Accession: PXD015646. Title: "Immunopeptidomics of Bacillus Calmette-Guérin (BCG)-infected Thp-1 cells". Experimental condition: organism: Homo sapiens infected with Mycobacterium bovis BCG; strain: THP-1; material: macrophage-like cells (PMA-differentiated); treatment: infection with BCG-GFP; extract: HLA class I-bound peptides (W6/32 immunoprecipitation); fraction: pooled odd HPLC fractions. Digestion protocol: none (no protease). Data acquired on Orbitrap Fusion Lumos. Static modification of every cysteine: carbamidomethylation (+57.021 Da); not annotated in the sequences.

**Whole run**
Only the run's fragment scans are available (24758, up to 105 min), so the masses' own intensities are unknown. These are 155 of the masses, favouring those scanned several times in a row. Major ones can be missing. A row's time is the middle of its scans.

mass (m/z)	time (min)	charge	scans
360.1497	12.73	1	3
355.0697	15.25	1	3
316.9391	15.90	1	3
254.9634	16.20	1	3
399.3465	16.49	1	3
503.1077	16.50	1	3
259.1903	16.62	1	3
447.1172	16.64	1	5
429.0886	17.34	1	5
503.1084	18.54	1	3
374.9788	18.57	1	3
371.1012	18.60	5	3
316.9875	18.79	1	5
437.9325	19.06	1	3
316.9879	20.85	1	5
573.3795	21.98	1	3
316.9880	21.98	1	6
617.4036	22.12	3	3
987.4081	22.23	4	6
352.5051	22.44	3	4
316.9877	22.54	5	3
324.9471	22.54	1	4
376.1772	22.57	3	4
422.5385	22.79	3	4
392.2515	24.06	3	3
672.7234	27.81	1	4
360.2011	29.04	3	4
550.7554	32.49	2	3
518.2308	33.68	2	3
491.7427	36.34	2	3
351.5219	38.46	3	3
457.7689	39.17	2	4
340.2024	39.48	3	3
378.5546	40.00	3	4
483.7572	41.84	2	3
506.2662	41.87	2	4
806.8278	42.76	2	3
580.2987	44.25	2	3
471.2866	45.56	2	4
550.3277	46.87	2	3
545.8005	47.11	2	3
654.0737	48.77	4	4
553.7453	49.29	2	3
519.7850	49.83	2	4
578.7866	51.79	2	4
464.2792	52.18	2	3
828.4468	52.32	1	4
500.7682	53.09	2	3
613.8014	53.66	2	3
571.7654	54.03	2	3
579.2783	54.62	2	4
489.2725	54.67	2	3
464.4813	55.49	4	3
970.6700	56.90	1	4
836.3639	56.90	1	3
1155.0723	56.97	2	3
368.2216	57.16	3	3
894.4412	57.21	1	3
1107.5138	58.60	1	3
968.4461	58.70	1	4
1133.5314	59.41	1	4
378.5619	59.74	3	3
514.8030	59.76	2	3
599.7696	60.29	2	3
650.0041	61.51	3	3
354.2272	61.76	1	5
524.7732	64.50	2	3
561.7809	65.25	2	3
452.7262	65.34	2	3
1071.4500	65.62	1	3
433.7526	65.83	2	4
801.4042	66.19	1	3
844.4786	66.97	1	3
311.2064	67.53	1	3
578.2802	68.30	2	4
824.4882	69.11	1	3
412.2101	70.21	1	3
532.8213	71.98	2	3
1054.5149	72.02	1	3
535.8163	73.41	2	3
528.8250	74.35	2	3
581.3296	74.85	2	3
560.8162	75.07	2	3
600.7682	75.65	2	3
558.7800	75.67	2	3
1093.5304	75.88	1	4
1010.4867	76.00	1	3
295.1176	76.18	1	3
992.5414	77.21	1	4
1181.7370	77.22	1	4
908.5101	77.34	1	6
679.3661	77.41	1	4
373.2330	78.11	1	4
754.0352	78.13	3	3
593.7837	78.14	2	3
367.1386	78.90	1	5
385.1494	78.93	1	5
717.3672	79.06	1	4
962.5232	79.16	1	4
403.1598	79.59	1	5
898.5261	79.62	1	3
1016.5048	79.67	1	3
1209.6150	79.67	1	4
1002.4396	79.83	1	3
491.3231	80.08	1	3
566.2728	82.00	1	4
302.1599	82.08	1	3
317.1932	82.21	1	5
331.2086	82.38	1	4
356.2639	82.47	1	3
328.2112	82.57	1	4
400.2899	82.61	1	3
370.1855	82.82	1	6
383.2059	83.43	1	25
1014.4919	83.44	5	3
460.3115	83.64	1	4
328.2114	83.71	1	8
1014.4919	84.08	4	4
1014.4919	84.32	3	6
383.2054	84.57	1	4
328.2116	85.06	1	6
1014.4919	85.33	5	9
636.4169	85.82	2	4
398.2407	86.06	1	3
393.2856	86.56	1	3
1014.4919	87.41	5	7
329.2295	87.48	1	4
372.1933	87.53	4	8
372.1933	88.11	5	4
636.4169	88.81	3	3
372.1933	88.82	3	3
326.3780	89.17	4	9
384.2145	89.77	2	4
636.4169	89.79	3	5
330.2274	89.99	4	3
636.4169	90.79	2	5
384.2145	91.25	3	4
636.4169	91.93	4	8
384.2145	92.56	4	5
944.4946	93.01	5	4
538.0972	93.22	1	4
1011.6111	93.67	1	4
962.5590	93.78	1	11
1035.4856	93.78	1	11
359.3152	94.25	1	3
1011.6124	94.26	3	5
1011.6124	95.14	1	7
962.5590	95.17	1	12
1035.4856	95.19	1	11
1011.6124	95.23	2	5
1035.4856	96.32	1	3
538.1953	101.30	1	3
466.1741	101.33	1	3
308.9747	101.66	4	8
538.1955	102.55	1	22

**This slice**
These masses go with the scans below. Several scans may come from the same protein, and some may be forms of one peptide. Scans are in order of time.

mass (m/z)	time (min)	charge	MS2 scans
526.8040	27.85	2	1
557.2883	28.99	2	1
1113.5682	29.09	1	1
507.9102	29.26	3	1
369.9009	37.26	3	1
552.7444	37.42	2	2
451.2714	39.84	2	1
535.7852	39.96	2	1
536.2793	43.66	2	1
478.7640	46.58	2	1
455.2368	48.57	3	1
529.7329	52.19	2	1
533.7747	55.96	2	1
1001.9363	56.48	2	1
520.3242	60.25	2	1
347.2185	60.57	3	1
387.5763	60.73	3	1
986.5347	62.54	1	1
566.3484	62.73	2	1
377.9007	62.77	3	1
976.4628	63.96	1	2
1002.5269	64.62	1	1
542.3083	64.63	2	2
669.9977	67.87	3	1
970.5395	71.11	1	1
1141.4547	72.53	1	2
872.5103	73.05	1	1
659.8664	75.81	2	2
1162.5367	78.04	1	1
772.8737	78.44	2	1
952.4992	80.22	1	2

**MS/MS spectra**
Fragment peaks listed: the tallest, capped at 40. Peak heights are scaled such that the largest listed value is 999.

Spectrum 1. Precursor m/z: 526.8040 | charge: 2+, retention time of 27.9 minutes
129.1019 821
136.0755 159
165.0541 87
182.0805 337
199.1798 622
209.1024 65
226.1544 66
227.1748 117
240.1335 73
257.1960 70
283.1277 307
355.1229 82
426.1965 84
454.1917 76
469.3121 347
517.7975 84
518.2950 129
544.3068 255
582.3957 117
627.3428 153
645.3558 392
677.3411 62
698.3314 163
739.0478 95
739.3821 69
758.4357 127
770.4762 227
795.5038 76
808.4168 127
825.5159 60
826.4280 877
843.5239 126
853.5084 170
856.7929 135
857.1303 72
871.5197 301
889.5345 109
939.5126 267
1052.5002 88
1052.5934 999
What each peak is: y1 = 182.0805, y2 = 283.1277, y6 = 698.3314, y7 = 826.4280, y8 = 939.5126, b2 = 227.1748, b7 = 770.4762, b8 = 871.5197, y7-18 = 808.4168, b8-18 = 853.5084, a2 = 199.1798, a8 = 843.5239, precursor-18(2+) = 517.7975, precursor = 1052.5934, int. KK = 257.1960, imm Y = 136.0755
Possible sequences:
- LIKKDTATY [99%]
From: Putative E3 ubiquitin-protein ligase UBR7 (UBR7, Q8N806, Homo sapiens)

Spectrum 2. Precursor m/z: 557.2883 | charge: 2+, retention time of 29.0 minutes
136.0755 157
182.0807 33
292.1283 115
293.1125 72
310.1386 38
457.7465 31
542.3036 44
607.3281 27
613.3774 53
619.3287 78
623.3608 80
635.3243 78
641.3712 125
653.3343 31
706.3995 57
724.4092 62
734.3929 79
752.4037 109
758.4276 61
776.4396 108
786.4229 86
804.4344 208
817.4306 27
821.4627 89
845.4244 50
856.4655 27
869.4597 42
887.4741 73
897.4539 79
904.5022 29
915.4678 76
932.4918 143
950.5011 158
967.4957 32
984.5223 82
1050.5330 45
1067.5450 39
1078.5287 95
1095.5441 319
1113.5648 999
What each peak is: y1 = 182.0807, y2 = 310.1386, y6 = 856.4655, y7 = 984.5223, b4 = 542.3036, b5 = 641.3712, b6 = 804.4344, b7 = 932.4918, y2-18 = 292.1283, y2-17 = 293.1125, y7-17 = 967.4957, b5-18 = 623.3608, b6-18 = 786.4229, b7-17 = 915.4678, b7-18(2+) = 457.7465, a5 = 613.3774, a6 = 776.4396, a7 = 904.5022, precursor = 1113.5648, imm Y = 136.0755
Possible sequences:
- EQRKVYQY [99%]
From: Zinc finger E-box-binding homeobox 2 (ZEB2, O60315, Homo sapiens)

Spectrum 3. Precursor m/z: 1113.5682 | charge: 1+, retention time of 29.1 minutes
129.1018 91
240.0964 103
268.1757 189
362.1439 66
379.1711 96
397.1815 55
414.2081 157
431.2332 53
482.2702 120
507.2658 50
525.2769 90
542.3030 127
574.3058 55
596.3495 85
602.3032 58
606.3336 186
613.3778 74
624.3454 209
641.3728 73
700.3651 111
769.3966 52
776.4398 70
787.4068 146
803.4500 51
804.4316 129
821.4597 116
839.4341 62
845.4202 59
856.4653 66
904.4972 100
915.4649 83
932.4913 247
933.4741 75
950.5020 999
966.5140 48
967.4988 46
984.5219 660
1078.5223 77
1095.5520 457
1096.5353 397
Same neutral mass as scan 2, in a different charge state and at about the same time. Recurring here: scan 2's b4, b5, b6, b7, y6 and y7.
What each peak is: y5 = 700.3651, y6 = 856.4653, y7 = 984.5219, b3 = 414.2081, b4 = 542.3030, b5 = 641.3728, b6 = 804.4316, b7 = 932.4913, y6-17 = 839.4341, y7-17 = 967.4988, b4-17 = 525.2769, b5-17 = 624.3454, b6-17 = 787.4068, b7-17 = 915.4649, a5 = 613.3778, a6 = 776.4398, a7 = 904.4972, precursor-18 = 1095.5520, precursor-17 = 1096.5353
Possible sequences:
- EQRKVYQY [99%]
From: Zinc finger E-box-binding homeobox 2 (ZEB2, O60315, Homo sapiens)

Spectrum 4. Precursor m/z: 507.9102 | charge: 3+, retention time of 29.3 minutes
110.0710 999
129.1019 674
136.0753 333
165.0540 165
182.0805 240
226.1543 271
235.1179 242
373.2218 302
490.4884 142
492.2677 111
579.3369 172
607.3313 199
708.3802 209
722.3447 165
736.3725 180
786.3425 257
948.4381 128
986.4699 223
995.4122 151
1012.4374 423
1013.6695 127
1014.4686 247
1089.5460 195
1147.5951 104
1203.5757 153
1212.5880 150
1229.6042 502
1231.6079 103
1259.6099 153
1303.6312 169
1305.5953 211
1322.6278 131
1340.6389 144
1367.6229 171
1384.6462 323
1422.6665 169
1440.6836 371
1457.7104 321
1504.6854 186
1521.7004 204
What each peak is: y1 = 182.0805, y7 = 786.3425, y9 = 1012.4374, y12 = 1384.6462, b2 = 235.1179, b5 = 607.3313, b6 = 736.3725, b11 = 1212.5880, b12 = 1340.6389, y7-64 = 722.3447, y9-64 = 948.4381, y9-17 = 995.4122, y12-17 = 1367.6229, b4-18 = 492.2677, b12-18 = 1322.6278, a5 = 579.3369, a6 = 708.3802, precursor = 1521.7004, int. PK = 226.1543, int. PKF = 373.2218, imm H = 110.0710, imm Y = 136.0753
Possible sequences:
- HPKFPEGGKM(ox)SQY [99%]
From: NADH-cytochrome b5 reductase 1 (CYB5R1, Q9UHQ9, Homo sapiens)

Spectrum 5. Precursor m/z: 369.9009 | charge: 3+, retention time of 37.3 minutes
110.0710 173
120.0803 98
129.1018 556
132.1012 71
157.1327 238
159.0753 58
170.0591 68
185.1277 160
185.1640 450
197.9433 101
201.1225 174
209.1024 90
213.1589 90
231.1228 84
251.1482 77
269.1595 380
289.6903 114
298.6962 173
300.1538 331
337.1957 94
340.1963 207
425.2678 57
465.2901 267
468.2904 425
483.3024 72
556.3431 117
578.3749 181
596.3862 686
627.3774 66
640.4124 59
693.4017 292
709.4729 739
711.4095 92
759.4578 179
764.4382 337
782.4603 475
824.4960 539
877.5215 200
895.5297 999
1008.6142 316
What each peak is: y1 = 132.1012, y2 = 269.1595, y3 = 340.1963, y4 = 468.2904, y5 = 596.3862, y5(2+) = 298.6962, y6 = 709.4729, y7 = 824.4960, y8 = 895.5297, y9 = 1008.6142, b2 = 213.1589, y2-18 = 251.1482, y8-18 = 877.5215, a2 = 185.1640, int. LA-28 = 157.1327, int. LA = 185.1277, int. AH = 209.1024, int. LAD = 300.1538, int. KAH = 337.1957, int. KKAH = 465.2901, imm H = 110.0710
Possible sequences:
- VLADIKKAHL [99%]
From: Transcriptional regulator ATRX (ATRX, P46100, Homo sapiens)

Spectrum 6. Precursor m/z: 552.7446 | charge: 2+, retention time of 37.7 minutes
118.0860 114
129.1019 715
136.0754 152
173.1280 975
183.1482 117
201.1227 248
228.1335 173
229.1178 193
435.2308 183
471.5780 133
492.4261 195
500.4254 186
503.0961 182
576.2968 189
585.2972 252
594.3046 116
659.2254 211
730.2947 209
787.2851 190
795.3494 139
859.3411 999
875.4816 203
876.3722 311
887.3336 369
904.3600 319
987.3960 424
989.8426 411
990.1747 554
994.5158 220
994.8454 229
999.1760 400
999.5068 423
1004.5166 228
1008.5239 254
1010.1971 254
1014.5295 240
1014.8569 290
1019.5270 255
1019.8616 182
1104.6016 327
What each peak is: y1 = 118.0860, y7 = 904.3600, b2 = 201.1227, b6 = 730.2947, b7 = 859.3411, b8 = 987.3960, y2-18 = 228.1335, y2-17 = 229.1178, y7-17 = 887.3336, a2 = 173.1280
Possible sequences:
- SLMNHM(ox)EQV [55%]
- SLM(ox)NHMEQV [40%]
The site of the modification is ambiguous.
From: Zinc finger protein 521 (ZNF521, Q96K83, Homo sapiens)

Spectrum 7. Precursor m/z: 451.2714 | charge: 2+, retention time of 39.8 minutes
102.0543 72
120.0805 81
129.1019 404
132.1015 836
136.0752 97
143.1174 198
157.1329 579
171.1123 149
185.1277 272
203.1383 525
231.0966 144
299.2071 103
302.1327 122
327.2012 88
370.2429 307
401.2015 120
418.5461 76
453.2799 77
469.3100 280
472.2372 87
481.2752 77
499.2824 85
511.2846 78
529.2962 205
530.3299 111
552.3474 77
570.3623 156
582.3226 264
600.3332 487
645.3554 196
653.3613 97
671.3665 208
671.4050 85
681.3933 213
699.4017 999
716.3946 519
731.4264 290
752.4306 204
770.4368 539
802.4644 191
What each peak is: y1 = 132.1015, y2 = 203.1383, y7 = 731.4264, b2 = 171.1123, b3 = 299.2071, b5 = 469.3100, b6 = 570.3623, b7 = 699.4017, b8 = 770.4368, y2-18 = 185.1277, b6-18 = 552.3474, b7-18 = 681.3933, b8-18 = 752.4306, a2 = 143.1174, a7 = 671.4050, int. TE = 231.0966, int. TEA = 302.1327, int. GLTE = 401.2015, imm E = 102.0543
Possible sequences:
- AVKGLTEAL [99%]
From: Short-chain type dehydrogenase/reductase (CAB90_02094, A0A2I7W7T0, Mycobacterium tuberculosis)

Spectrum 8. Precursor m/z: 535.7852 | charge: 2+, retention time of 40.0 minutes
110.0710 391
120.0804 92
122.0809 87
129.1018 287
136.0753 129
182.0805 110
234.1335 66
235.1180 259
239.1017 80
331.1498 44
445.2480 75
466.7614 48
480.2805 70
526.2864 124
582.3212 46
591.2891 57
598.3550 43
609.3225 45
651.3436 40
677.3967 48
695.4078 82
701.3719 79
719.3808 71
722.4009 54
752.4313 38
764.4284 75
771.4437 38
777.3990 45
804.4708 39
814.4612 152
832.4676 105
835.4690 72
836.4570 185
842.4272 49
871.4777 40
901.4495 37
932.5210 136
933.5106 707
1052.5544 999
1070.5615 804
What each peak is: y1 = 182.0805, y2 = 239.1017, y4 = 480.2805, y5 = 609.3225, y6 = 722.4009, y7 = 836.4570, y8 = 933.5106, b2 = 235.1180, b5 = 591.2891, b6 = 719.3808, b7 = 832.4676, b8(2+) = 445.2480, b3-18 = 331.1498, b6-18 = 701.3719, b7-18 = 814.4612, b8-18 = 871.4777, a7 = 804.4708, precursor = 1070.5615, int. PNLEK = 582.3212, int. PNLEKL = 695.4078, imm H = 110.0710, imm Y = 136.0753
Possible sequences:
- HPNLEKLGY [99%]
From: NADH-cytochrome b5 reductase 2 (CYB5R2, Q6BCY4, Homo sapiens)
Probable co-eluting peptide: HPAIALREY, 2+, precursor 535.29. Ions: y5 = 651.3436, y6 = 764.4284, y7 = 835.4690, y8 = 932.5210

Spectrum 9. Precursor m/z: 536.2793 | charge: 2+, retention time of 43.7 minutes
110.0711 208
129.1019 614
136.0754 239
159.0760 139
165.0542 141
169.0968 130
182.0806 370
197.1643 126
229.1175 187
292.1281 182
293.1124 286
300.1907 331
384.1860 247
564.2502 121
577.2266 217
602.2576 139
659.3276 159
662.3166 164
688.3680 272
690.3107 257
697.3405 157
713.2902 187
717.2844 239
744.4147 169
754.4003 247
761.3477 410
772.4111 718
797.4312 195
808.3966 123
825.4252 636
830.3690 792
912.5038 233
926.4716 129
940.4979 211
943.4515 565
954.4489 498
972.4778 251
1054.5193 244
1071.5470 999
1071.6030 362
What each peak is: y3 = 384.1860, y5 = 602.2576, y6 = 717.2844, y7 = 830.3690, y8 = 943.4515, b6 = 688.3680, b7 = 825.4252, y2-18 = 229.1175, b7-17 = 808.3966, a7 = 797.4312, precursor = 1071.5470, imm H = 110.0711
Possible sequences:
- KLLDSMHEV [90%]

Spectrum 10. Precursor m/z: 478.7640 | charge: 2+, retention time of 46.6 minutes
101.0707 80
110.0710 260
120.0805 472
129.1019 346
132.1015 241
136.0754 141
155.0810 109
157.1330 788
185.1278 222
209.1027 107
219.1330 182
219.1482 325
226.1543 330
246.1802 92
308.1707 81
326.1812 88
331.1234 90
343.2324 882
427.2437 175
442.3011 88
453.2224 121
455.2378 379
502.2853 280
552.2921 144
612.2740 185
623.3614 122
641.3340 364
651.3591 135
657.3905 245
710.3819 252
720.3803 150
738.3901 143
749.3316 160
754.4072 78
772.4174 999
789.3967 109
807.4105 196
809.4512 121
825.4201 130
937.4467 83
What each peak is: y1 = 132.1015, y2 = 219.1330, y5 = 502.2853, y7 = 710.3819, y8 = 809.4512, b4 = 455.2378, b5 = 552.2921, b6 = 651.3591, b6(2+) = 326.1812, b7 = 738.3901, b8 = 825.4201, b7-18 = 720.3803, b8-18 = 807.4105, a2 = 219.1482, a4 = 427.2437, a6 = 623.3614, int. VAH = 308.1707, imm H = 110.0710, imm F = 120.0805
Possible sequences:
- FVAHPVSSL [99%]
From: Nucleoporin NUP188 (NUP188, Q5SRE5, Homo sapiens)

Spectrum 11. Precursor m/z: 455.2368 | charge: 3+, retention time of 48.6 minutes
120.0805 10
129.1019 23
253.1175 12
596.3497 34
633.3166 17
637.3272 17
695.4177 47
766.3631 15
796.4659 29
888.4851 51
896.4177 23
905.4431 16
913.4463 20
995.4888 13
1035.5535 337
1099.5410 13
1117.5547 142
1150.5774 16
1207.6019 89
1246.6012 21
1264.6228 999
What each peak is: y2 = 253.1175, y5 = 637.3272, y6 = 766.3631, y8 = 1035.5535, y9 = 1150.5774, y10 = 1207.6019, y11 = 1264.6228, y7-17 = 905.4431, y11-18 = 1246.6012, b9-17 = 995.4888, a2 = 129.1019, imm F = 120.0805
Possible sequences:
- VGGDLREERVSF [99%]
From: Malonate--CoA ligase ACSF3, mitochondrial (ACSF3, Q4G176, Homo sapiens)

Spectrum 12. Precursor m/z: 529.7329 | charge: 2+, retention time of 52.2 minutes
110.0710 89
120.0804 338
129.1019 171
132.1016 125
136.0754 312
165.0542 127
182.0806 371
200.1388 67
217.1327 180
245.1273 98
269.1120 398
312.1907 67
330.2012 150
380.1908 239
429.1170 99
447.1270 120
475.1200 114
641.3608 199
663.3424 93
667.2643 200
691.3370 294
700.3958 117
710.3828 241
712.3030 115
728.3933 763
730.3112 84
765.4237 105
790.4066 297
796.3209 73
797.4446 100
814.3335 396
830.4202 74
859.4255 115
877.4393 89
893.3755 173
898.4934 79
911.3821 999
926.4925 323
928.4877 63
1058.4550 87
What each peak is: y1 = 182.0806, y2 = 269.1120, y6 = 667.2643, y7 = 814.3335, y8 = 911.3821, b2 = 245.1273, y7-18 = 796.3209, y8-18 = 893.3755, a2 = 217.1327, precursor = 1058.4550, imm H = 110.0710, imm F = 120.0804, imm Y = 136.0754
Possible sequences:
- FPFSSHSSY [99%]
From: Probable G-protein coupled receptor 160 (GPR160, Q9UJ42, Homo sapiens)

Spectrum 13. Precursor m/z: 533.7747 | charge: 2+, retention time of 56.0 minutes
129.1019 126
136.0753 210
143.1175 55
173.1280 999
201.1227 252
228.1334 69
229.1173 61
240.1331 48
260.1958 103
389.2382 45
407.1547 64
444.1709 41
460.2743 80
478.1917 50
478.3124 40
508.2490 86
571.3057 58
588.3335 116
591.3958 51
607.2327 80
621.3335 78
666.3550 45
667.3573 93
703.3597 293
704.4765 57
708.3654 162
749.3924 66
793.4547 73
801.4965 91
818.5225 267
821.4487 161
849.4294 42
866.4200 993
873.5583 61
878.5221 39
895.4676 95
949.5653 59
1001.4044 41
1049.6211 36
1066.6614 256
What each peak is: y2 = 260.1958, y3 = 389.2382, y4 = 460.2743, y5 = 588.3335, y6 = 703.3597, y7 = 866.4200, b2 = 201.1227, y5-17 = 571.3057, a2 = 173.1280, int. YDQ = 407.1547, int. DQAE = 444.1709, int. YDQA = 478.1917, imm Y = 136.0753
Possible sequences:
- SLYDQAEKL [99%]
From: 26S proteasome non-ATPase regulatory subunit 3 (PSMD3, O43242, Homo sapiens)
Probable co-eluting peptide: KLVHILNMV, 2+, precursor 533.83. Ions: b4 = 478.3124, b5 = 591.3958, b6 = 704.4765, b7 = 818.5225, b8 = 949.5653

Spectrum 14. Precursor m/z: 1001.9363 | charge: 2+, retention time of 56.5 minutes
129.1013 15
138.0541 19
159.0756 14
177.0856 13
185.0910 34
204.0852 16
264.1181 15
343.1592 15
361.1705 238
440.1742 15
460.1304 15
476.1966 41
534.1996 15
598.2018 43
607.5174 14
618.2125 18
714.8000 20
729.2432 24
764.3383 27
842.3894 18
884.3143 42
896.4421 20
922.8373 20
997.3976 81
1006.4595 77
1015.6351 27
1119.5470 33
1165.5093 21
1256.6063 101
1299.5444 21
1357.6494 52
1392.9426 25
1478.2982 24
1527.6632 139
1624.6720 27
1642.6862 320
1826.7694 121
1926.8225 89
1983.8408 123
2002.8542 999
What each peak is: y2 = 177.0856, y3 = 264.1181, y4 = 361.1705, y5 = 476.1966, y10 = 1006.4595, y11 = 1119.5470, y12 = 1256.6063, y13 = 1357.6494, b5 = 460.1304, b8 = 884.3143, b9 = 997.3976, b12 = 1299.5444, b13(2+) = 714.8000, b14 = 1527.6632, b14(2+) = 764.3383, b15 = 1642.6862, b17 = 1826.7694, y2-18 = 159.0756, y4-18 = 343.1592, b7-18 = 729.2432, b15-18 = 1624.6720, precursor = 2002.8542, int. PS = 185.0910
Possible sequences:
- GGDDDWTHLSSKEVDPSTG [99%]
From: Sequestosome-1 (SQSTM1, Q13501, Homo sapiens)

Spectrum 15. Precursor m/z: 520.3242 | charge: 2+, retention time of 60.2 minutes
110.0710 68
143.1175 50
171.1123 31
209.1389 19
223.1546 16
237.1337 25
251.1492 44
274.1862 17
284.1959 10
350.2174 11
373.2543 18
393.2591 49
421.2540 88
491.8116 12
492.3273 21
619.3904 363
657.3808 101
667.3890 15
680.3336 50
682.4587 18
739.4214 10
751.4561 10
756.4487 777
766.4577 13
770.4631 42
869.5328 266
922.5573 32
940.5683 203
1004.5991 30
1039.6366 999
What each peak is: y2 = 274.1862, y3 = 373.2543, y5 = 619.3904, y6 = 756.4487, y7 = 869.5328, y8(2+) = 491.8116, b2 = 171.1123, b3 = 284.1959, b4 = 421.2540, b6 = 667.3890, b7 = 766.4577, b8 = 922.5573, y6-17 = 739.4214, a2 = 143.1175, a4 = 393.2591, precursor = 1039.6366, int. HV-28 = 209.1389, int. LH-28 = 223.1546, int. HV = 237.1337, int. LH = 251.1492, int. LHV = 350.2174, imm H = 110.0710
Possible sequences:
- GLLHVFVRV [99%]
From: Eukaryotic translation initiation factor 4 gamma 3 (EIF4G3, O43432, Homo sapiens)

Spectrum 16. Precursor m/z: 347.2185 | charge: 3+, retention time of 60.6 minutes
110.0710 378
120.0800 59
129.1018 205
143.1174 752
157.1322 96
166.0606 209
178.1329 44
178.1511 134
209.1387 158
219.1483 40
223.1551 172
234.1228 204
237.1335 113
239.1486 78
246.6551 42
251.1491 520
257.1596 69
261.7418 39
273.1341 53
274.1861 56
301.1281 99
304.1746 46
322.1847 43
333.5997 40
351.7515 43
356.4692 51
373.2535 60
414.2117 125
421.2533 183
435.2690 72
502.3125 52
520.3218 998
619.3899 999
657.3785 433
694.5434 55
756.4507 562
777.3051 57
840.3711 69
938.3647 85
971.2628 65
The same neutral mass as scan 15, in a different charge state and at about the same time. Shared peaks include scan 15's b4, y2, y3, y5 and y6.
What each peak is: y2 = 274.1861, y3 = 373.2535, y5 = 619.3899, y6 = 756.4507, y7(2+) = 435.2690, b4 = 421.2533, b5 = 520.3218, y2-17 = 257.1596, b5-18 = 502.3125, a2 = 143.1174, int. HV-28 = 209.1387, int. LH-28 = 223.1551, int. HV = 237.1335, int. LH = 251.1491, imm H = 110.0710, imm F = 120.0800
Possible sequences:
- GLLHVFVRV [99%]
From: Eukaryotic translation initiation factor 4 gamma 3 (EIF4G3, O43432, Homo sapiens)

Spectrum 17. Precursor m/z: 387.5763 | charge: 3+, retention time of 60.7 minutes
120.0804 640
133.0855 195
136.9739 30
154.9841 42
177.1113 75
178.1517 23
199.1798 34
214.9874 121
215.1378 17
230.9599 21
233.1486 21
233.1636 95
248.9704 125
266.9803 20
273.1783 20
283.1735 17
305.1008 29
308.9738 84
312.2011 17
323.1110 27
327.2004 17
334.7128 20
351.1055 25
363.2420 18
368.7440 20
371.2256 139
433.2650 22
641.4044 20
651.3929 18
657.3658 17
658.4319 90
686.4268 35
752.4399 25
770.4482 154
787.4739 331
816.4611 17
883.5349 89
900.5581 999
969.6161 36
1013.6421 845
What each peak is: y2 = 233.1486, y5 = 658.4319, y6 = 787.4739, y7 = 900.5581, y8 = 1013.6421, y2-18 = 215.1378, y5-17 = 641.4044, y6-17 = 770.4482, y7-17 = 883.5349, a2 = 233.1636, imm F = 120.0804
Possible sequences:
- FLLERRLTL [99%]
From: Interferon-related developmental regulator 2 (IFRD2, Q12894, Homo sapiens)

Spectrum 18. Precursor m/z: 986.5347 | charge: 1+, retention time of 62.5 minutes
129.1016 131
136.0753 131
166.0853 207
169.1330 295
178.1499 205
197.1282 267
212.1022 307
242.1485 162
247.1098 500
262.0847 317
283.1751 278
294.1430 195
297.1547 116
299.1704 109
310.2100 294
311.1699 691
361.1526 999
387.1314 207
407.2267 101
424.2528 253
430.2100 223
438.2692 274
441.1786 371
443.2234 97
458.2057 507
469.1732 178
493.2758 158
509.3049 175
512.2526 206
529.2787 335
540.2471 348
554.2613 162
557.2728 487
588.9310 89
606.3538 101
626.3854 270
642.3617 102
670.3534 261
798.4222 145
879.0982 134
What each peak is: y6 = 626.3854, b2 = 247.1098, b3 = 361.1526, b4 = 458.2057, b5 = 557.2728, b6 = 670.3534, b7 = 798.4222, y3-18 = 299.1704, b3-64 = 297.1547, b4-17 = 441.1786, b5-64 = 493.2758, b5-17 = 540.2471, a4 = 430.2100, a5 = 529.2787, a6 = 642.3617, int. PVI = 310.2100, int. NPV = 311.1699, int. NPVI = 424.2528, int. PVIQ = 438.2692, int. PVIQA = 509.3049
Possible sequences:
- VM(ox)NPVIQAV [99%]
From: MAX gene-associated protein (MGA, Q8IWI9, Homo sapiens)

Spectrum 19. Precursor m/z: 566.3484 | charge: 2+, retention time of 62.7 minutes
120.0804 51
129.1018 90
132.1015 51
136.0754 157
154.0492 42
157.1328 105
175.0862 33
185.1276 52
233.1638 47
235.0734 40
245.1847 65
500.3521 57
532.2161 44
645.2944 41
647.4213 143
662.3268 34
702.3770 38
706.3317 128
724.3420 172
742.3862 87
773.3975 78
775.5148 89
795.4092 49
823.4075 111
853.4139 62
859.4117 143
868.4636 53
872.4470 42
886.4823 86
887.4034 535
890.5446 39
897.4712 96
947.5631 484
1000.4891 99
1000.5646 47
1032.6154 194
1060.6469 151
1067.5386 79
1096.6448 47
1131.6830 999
What each peak is: y4 = 500.3521, y5 = 647.4213, y6 = 775.5148, y7 = 890.5446, y8 = 947.5631, y9 = 1060.6469, b2 = 185.1276, a2 = 157.1328, precursor = 1131.6830, imm F = 120.0804
Possible sequences:
- ALGDKFLLRV [99%]
From: Myosin-binding protein H (MYBPH, Q13203, Homo sapiens)

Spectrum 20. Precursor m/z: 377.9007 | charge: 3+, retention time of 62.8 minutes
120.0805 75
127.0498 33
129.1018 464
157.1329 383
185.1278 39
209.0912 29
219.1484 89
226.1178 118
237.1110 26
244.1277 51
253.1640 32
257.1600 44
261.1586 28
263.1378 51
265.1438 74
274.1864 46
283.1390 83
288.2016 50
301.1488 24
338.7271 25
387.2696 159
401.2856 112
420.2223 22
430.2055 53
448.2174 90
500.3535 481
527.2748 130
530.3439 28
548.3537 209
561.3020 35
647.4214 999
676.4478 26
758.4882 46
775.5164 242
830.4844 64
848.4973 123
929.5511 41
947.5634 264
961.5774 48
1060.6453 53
Same neutral mass as scan 19, at another charge and at about the same time. The peaks in common include scan 19's b2, y4, y5, y6, y8 and y9.
What each peak is: y2 = 274.1864, y3 = 387.2696, y4 = 500.3535, y5 = 647.4214, y6 = 775.5164, y8 = 947.5634, y9 = 1060.6453, b2 = 185.1278, y2-17 = 257.1600, y6-17 = 758.4882, y8-18 = 929.5511, a2 = 157.1329, int. DK = 244.1277, int. FL = 261.1586, int. GDK = 301.1488, int. GDKF = 448.2174, int. FLLR = 530.3439, imm F = 120.0805
Possible sequences:
- ALGDKFLLRV [99%]
From: Myosin-binding protein H (MYBPH, Q13203, Homo sapiens)

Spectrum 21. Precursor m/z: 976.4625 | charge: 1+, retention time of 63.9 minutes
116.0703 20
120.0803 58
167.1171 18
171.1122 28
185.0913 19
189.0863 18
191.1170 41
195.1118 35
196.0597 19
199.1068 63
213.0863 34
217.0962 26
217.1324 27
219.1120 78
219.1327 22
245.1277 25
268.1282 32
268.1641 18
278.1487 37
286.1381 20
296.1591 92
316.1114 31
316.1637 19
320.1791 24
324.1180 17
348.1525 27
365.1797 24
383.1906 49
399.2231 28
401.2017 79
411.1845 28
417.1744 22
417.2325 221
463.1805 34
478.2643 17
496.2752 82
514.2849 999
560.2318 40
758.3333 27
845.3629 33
What each peak is: y2 = 219.1327, y3 = 320.1791, y4 = 417.2325, y5 = 514.2849, b2 = 219.1120, b3 = 348.1525, b4 = 463.1805, b5 = 560.2318, b7 = 758.3333, b8 = 845.3629, y4-18 = 399.2231, y5-18 = 496.2752, a2 = 191.1170, int. PP-28 = 167.1171, int. PT-28 = 171.1122, int. DP-28 = 185.0913, int. TS = 189.0863, int. PP = 195.1118, int. PT = 199.1068, int. DP = 213.0863, int. PTS-18 = 268.1282, int. PPT-18 = 278.1487, int. PTS = 286.1381, int. PPT = 296.1591, int. AED = 316.1114, int. PPTS = 383.1906, int. DPPT = 411.1845, imm F = 120.0803
Possible sequences:
- FAEDPPTSL [99%]
From: Interleukin-1 receptor-associated kinase 3 (IRAK3, Q9Y616, Homo sapiens)

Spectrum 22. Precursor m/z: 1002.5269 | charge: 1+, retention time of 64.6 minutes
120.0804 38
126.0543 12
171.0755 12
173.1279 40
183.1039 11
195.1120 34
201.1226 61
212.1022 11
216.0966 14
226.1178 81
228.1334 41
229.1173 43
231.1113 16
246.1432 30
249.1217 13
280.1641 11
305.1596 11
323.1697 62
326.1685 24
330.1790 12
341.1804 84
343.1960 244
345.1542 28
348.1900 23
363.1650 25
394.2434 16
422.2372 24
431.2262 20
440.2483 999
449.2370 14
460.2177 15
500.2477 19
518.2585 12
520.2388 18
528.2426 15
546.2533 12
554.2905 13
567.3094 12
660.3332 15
What each peak is: y2 = 246.1432, y3 = 343.1960, y4 = 440.2483, y5 = 554.2905, b2 = 201.1226, b3 = 348.1900, b4 = 449.2370, b6 = 660.3332, y2-18 = 228.1334, y4-18 = 422.2372, b4-18 = 431.2262, b5-17 = 546.2533, a2 = 173.1279, int. PP = 195.1120, int. NP = 212.1022, int. TN = 216.0966, int. PQ = 226.1178, int. FT-18 = 231.1113, int. FT = 249.1217, int. PPQ = 323.1697, int. FTN-18 = 345.1542, int. FTN = 363.1650, int. FTNP = 460.2177, imm F = 120.0804
Possible sequences:
- TVFTNPPQV [99%]
From: Runt-related transcription factor 2 (RUNX2, Q13950, Homo sapiens) (or a close relative)

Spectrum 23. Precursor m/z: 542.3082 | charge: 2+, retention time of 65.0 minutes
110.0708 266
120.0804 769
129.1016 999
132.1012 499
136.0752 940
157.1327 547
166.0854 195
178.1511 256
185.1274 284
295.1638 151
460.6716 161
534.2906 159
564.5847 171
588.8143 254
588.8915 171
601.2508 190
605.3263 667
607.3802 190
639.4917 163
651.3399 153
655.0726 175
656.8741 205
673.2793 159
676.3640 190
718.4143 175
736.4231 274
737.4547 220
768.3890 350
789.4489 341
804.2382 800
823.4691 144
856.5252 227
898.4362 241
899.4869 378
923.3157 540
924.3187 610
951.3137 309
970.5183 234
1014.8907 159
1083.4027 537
What each peak is: y1 = 132.1012, y2 = 295.1638, y5 = 607.3802, y6 = 736.4231, y7 = 899.4869, y8 = 970.5183, b2 = 185.1274, b5 = 605.3263, b6 = 718.4143, b7 = 789.4489, a2 = 157.1327, int. YEKI = 534.2906, imm Y = 136.0752
Possible sequences:
- LAYEKIAYL [99%]
From: Anoctamin-3 (ANO3, Q9BYT9, Homo sapiens)

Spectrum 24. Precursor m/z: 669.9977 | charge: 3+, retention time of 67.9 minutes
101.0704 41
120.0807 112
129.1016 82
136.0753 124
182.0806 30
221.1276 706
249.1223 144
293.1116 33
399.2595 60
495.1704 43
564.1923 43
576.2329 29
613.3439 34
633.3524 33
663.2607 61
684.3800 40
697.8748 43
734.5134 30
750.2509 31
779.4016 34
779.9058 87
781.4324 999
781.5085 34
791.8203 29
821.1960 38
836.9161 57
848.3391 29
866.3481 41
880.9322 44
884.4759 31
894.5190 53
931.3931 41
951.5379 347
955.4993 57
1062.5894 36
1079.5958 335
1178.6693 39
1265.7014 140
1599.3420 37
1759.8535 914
What each peak is: y4 = 613.3439, y5 = 684.3800, y6 = 781.4324, y7 = 894.5190, y8 = 951.5379, y9 = 1079.5958, y10 = 1178.6693, y11 = 1265.7014, y11(2+) = 633.3524, y12(2+) = 697.8748, y13(2+) = 779.4016, y14(2+) = 836.9161, y15 = 1759.8535, b2 = 249.1223, y1-18 = 129.1016, a2 = 221.1276, int. YE = 293.1116, int. SDYE = 495.1704, imm Q = 101.0704, imm F = 120.0807, imm Y = 136.0753
Possible sequences:
- TFSDYESVQGLPAFRYK [99%]
From: Lysosome membrane protein 2 (SCARB2, Q14108, Homo sapiens)

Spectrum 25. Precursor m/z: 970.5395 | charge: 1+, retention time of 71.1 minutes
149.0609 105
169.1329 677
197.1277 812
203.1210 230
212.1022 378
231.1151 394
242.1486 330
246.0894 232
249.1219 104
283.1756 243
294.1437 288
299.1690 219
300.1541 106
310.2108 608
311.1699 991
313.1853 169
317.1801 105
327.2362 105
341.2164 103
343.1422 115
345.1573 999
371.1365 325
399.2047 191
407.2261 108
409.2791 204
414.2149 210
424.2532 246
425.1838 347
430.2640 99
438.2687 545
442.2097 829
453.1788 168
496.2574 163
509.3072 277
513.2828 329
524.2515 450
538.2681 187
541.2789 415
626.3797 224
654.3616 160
Against scan 18, this peptide measures about 16.00 Da lighter. Recurring here: that scan's y6. Shifted by that mass: that scan's b2 to 231.1151, b3 to 345.1573, b4 to 442.2097, b5 to 541.2789, b6 to 654.3616.
What each peak is: y3 = 317.1801, y4 = 430.2640, y6 = 626.3797, b2 = 231.1151, b3 = 345.1573, b4 = 442.2097, b5 = 541.2789, b6 = 654.3616, y3-18 = 299.1690, b4-17 = 425.1838, b5-17 = 524.2515, a2 = 203.1210, a4 = 414.2149, a5 = 513.2828, int. PVI = 310.2108, int. NPV = 311.1699, int. IQA = 313.1853, int. VIQ = 341.2164, int. MNP = 343.1422, int. NPVI = 424.2532, int. PVIQ = 438.2687, int. PVIQA = 509.3072
Possible sequences:
- VMNPVIQAV [99%]
From: MAX gene-associated protein (MGA, Q8IWI9, Homo sapiens)

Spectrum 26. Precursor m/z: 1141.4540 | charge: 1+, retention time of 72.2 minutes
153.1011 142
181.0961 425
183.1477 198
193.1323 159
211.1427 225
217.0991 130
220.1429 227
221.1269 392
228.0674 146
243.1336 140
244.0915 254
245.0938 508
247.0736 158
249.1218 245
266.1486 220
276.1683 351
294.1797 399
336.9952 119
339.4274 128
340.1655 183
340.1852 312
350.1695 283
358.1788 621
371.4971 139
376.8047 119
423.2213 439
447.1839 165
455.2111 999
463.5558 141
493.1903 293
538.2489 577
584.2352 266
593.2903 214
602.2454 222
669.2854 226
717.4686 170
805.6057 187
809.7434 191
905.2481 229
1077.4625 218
What each peak is: b2 = 245.0938, b3 = 358.1788, b5 = 602.2454, b2-64 = 181.0961, b3-64 = 294.1797, b4-64 = 423.2213, b5-64 = 538.2489, b5-18 = 584.2352, a2 = 217.0991, precursor-64 = 1077.4625
Possible sequences:
- M(ox)PLEDMNEF [90%]
From: Replication protein A 32 kDa subunit (RPA2, P15927, Homo sapiens)

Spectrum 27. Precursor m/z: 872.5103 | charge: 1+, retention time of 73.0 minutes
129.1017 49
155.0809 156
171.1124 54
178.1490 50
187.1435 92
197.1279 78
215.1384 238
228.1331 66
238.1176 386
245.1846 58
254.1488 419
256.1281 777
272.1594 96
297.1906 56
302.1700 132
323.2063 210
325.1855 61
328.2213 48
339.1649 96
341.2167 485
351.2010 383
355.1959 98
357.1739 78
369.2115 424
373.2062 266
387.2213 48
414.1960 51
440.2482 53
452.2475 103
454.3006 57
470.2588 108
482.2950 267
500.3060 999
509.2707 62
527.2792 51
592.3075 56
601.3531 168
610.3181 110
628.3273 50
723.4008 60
What each peak is: y2 = 245.1846, y5 = 500.3060, y6 = 601.3531, b3 = 272.1594, b4 = 373.2062, b5 = 470.2588, b6 = 527.2792, b7 = 628.3273, y3-18 = 328.2213, y5-18 = 482.2950, b4-18 = 355.1959, b5-18 = 452.2475, b6-18 = 509.2707, b7-18 = 610.3181, b8-18 = 723.4008, int. TPG-18 = 238.1176, int. TPG = 256.1281, int. SIT = 302.1700, int. TPGT = 357.1739, int. ITPG = 369.2115
Possible sequences:
- ASITPGTIL [99%]
From: Large ribosomal subunit protein eL6 (RPL6, Q02878, Homo sapiens)

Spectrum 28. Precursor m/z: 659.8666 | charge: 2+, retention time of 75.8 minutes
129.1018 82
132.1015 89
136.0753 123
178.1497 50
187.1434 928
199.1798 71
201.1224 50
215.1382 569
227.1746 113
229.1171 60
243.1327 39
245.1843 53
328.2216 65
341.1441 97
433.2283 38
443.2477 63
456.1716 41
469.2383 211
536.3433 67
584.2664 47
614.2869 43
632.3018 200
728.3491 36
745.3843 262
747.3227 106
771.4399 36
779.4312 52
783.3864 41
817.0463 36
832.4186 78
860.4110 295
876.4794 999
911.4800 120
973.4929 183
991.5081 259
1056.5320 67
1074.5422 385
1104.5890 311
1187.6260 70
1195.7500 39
What each peak is: y1 = 132.1015, y2 = 245.1843, y4 = 536.3433, y6 = 779.4312, y7 = 876.4794, y8 = 991.5081, y9 = 1104.5890, b2 = 215.1382, b3 = 328.2216, b4 = 443.2477, b7 = 783.3864, b8 = 911.4800, b9 = 1074.5422, b10 = 1187.6260, y2-18 = 227.1746, y8-18 = 973.4929, b9-18 = 1056.5320, a2 = 187.1434, int. LD-28 = 201.1224, int. LD = 229.1171, int. PNE = 341.1441, int. DPNE = 456.1716, int. PNEK = 469.2383, int. PNEKY = 632.3018, int. PNEKYL = 745.3843, imm Y = 136.0753
Possible sequences:
- TLLDPNEKYLL [99%]
From: NADH-cytochrome b5 reductase 1 (CYB5R1, Q9UHQ9, Homo sapiens)

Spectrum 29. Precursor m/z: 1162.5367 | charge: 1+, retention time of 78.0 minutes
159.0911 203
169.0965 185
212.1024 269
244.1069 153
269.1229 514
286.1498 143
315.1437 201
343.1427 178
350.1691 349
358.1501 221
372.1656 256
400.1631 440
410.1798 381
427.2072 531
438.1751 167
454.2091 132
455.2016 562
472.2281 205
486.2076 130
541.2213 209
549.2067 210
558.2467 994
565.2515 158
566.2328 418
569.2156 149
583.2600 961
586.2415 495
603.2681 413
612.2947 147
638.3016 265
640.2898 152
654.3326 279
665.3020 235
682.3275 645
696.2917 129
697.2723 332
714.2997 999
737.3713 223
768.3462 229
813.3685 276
What each peak is: y3 = 350.1691, b3 = 343.1427, b4 = 400.1631, b5 = 586.2415, b6 = 714.2997, b7 = 813.3685, b5-17 = 569.2156, b6-18 = 696.2917, b6-17 = 697.2723, a3 = 315.1437, a4 = 372.1656, a5 = 558.2467, int. PNG = 269.1229, int. NGW = 358.1501, int. PNGW = 455.2016, int. NGWQ = 486.2076, int. PNGWQ = 583.2600, int. PNGWQV = 682.3275, imm W = 159.0911
Possible sequences:
- MPNGWQVPAY [99%]
From: Cytotoxic granule associated RNA binding protein TIA1 (TIA1, P31483, Homo sapiens)

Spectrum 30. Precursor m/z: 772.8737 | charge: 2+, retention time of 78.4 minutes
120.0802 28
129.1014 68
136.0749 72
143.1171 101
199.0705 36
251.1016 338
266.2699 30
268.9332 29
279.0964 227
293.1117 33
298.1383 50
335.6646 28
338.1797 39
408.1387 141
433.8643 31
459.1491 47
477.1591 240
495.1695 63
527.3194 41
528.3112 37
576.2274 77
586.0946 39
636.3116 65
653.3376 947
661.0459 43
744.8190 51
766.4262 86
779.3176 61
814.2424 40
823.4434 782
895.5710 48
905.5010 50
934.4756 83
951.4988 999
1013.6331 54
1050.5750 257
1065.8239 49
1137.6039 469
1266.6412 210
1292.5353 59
What each peak is: y2 = 338.1797, y5 = 653.3376, y6 = 766.4262, y7 = 823.4434, y8 = 951.4988, y9 = 1050.5750, y10 = 1137.6039, y11 = 1266.6412, b2 = 279.0964, b3 = 408.1387, b4 = 495.1695, b7 = 779.3176, y5-17 = 636.3116, y8-17 = 934.4756, b4-18 = 477.1591, b5-18 = 576.2274, a2 = 251.1016, int. YE = 293.1117, imm F = 120.0802, imm Y = 136.0749
Possible sequences:
- DYESVQGLPAFRY [99%]
From: Lysosome membrane protein 2 (SCARB2, Q14108, Homo sapiens)

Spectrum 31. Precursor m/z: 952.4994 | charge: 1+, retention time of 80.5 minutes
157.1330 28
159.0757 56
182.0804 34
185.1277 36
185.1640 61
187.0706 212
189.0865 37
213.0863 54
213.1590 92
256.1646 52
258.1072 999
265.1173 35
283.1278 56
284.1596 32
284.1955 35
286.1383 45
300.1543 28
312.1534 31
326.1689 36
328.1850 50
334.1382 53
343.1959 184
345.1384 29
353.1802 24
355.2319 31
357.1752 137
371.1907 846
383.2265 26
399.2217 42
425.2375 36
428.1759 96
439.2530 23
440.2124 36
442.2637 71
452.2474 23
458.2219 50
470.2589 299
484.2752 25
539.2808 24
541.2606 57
What each peak is: y1 = 182.0804, y2 = 283.1278, b2 = 187.0706, b3 = 258.1072, b4 = 371.1907, b5 = 470.2589, y2-18 = 265.1173, b4-18 = 353.1802, b5-18 = 452.2474, a2 = 159.0757, a4 = 343.1959, a5 = 442.2637, int. AI-28 = 157.1330, int. AI = 185.1277, int. IV-28 = 185.1640, int. ST = 189.0865, int. IV = 213.1590, int. AAI = 256.1646, int. AIV = 284.1955, int. AAIV = 355.2319
Possible sequences:
- DAAIVLSTY [99%]
From: Protein N-lysine methyltransferase METTL21A (METTL21A, Q8WXB1, Homo sapiens)

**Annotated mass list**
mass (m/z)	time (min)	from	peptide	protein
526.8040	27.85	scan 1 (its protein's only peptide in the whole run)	LIKKDTATY	UBR7 (rests on one peptide)
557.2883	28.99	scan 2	EQRKVYQY	ZEB2
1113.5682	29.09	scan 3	EQRKVYQY	ZEB2
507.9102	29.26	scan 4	HPKFPEGGKM(ox)SQY	CYB5R1
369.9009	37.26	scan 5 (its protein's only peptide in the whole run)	VLADIKKAHL	ATRX (rests on one peptide)
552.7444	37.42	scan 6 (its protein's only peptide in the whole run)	SLMNHM(ox)EQV (site uncertain)	ZNF521 (rests on one peptide)
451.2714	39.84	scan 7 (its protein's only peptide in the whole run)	AVKGLTEAL	Short-chain type dehydrogenase/reductase (A0A2I7W7T0) (rests on one peptide)
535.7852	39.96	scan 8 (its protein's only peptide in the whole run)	HPNLEKLGY	CYB5R2 (rests on one peptide)
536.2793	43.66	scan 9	KLLDSMHEV	-
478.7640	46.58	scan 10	FVAHPVSSL	NUP188
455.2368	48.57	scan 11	VGGDLREERVSF	ACSF3
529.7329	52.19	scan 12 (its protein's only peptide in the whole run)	FPFSSHSSY	GPR160 (rests on one peptide)
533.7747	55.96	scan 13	SLYDQAEKL	PSMD3
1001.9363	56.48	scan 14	GGDDDWTHLSSKEVDPSTG	SQSTM1
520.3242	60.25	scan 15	GLLHVFVRV	EIF4G3
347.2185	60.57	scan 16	GLLHVFVRV	EIF4G3
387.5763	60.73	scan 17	FLLERRLTL	IFRD2
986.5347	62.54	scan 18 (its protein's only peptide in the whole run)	VM(ox)NPVIQAV	MGA (rests on one peptide)
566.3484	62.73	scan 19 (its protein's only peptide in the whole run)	ALGDKFLLRV	MYBPH (rests on one peptide)
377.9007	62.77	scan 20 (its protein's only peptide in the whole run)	ALGDKFLLRV	MYBPH (rests on one peptide)
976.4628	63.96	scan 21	FAEDPPTSL	IRAK3
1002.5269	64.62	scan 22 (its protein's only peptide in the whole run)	TVFTNPPQV	RUNX2 (or a close relative) (rests on one peptide)
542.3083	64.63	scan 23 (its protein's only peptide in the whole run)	LAYEKIAYL	ANO3 (rests on one peptide)
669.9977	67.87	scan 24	TFSDYESVQGLPAFRYK	SCARB2
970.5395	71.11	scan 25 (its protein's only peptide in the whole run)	VMNPVIQAV	MGA (rests on one peptide)
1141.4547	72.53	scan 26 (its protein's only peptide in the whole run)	M(ox)PLEDMNEF	RPA2 (rests on one peptide)
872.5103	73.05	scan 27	ASITPGTIL	RPL6
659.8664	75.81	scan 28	TLLDPNEKYLL	CYB5R1
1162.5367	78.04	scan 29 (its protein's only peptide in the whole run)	MPNGWQVPAY	TIA1 (rests on one peptide)
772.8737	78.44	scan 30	DYESVQGLPAFRY	SCARB2
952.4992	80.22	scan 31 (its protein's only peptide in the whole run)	DAAIVLSTY	METTL21A (rests on one peptide)

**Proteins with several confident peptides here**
- Scans 4 and 28: 2 peptides of NADH-cytochrome b5 reductase 1 (CYB5R1, Q9UHQ9, Homo sapiens). These scans cover residues 39-49 and 122-134 of its 305 residues.
- Scans 24 and 30: 2 peptides of Lysosome membrane protein 2 (SCARB2, Q14108, Homo sapiens). These scans cover residues 280-296 of its 478 residues.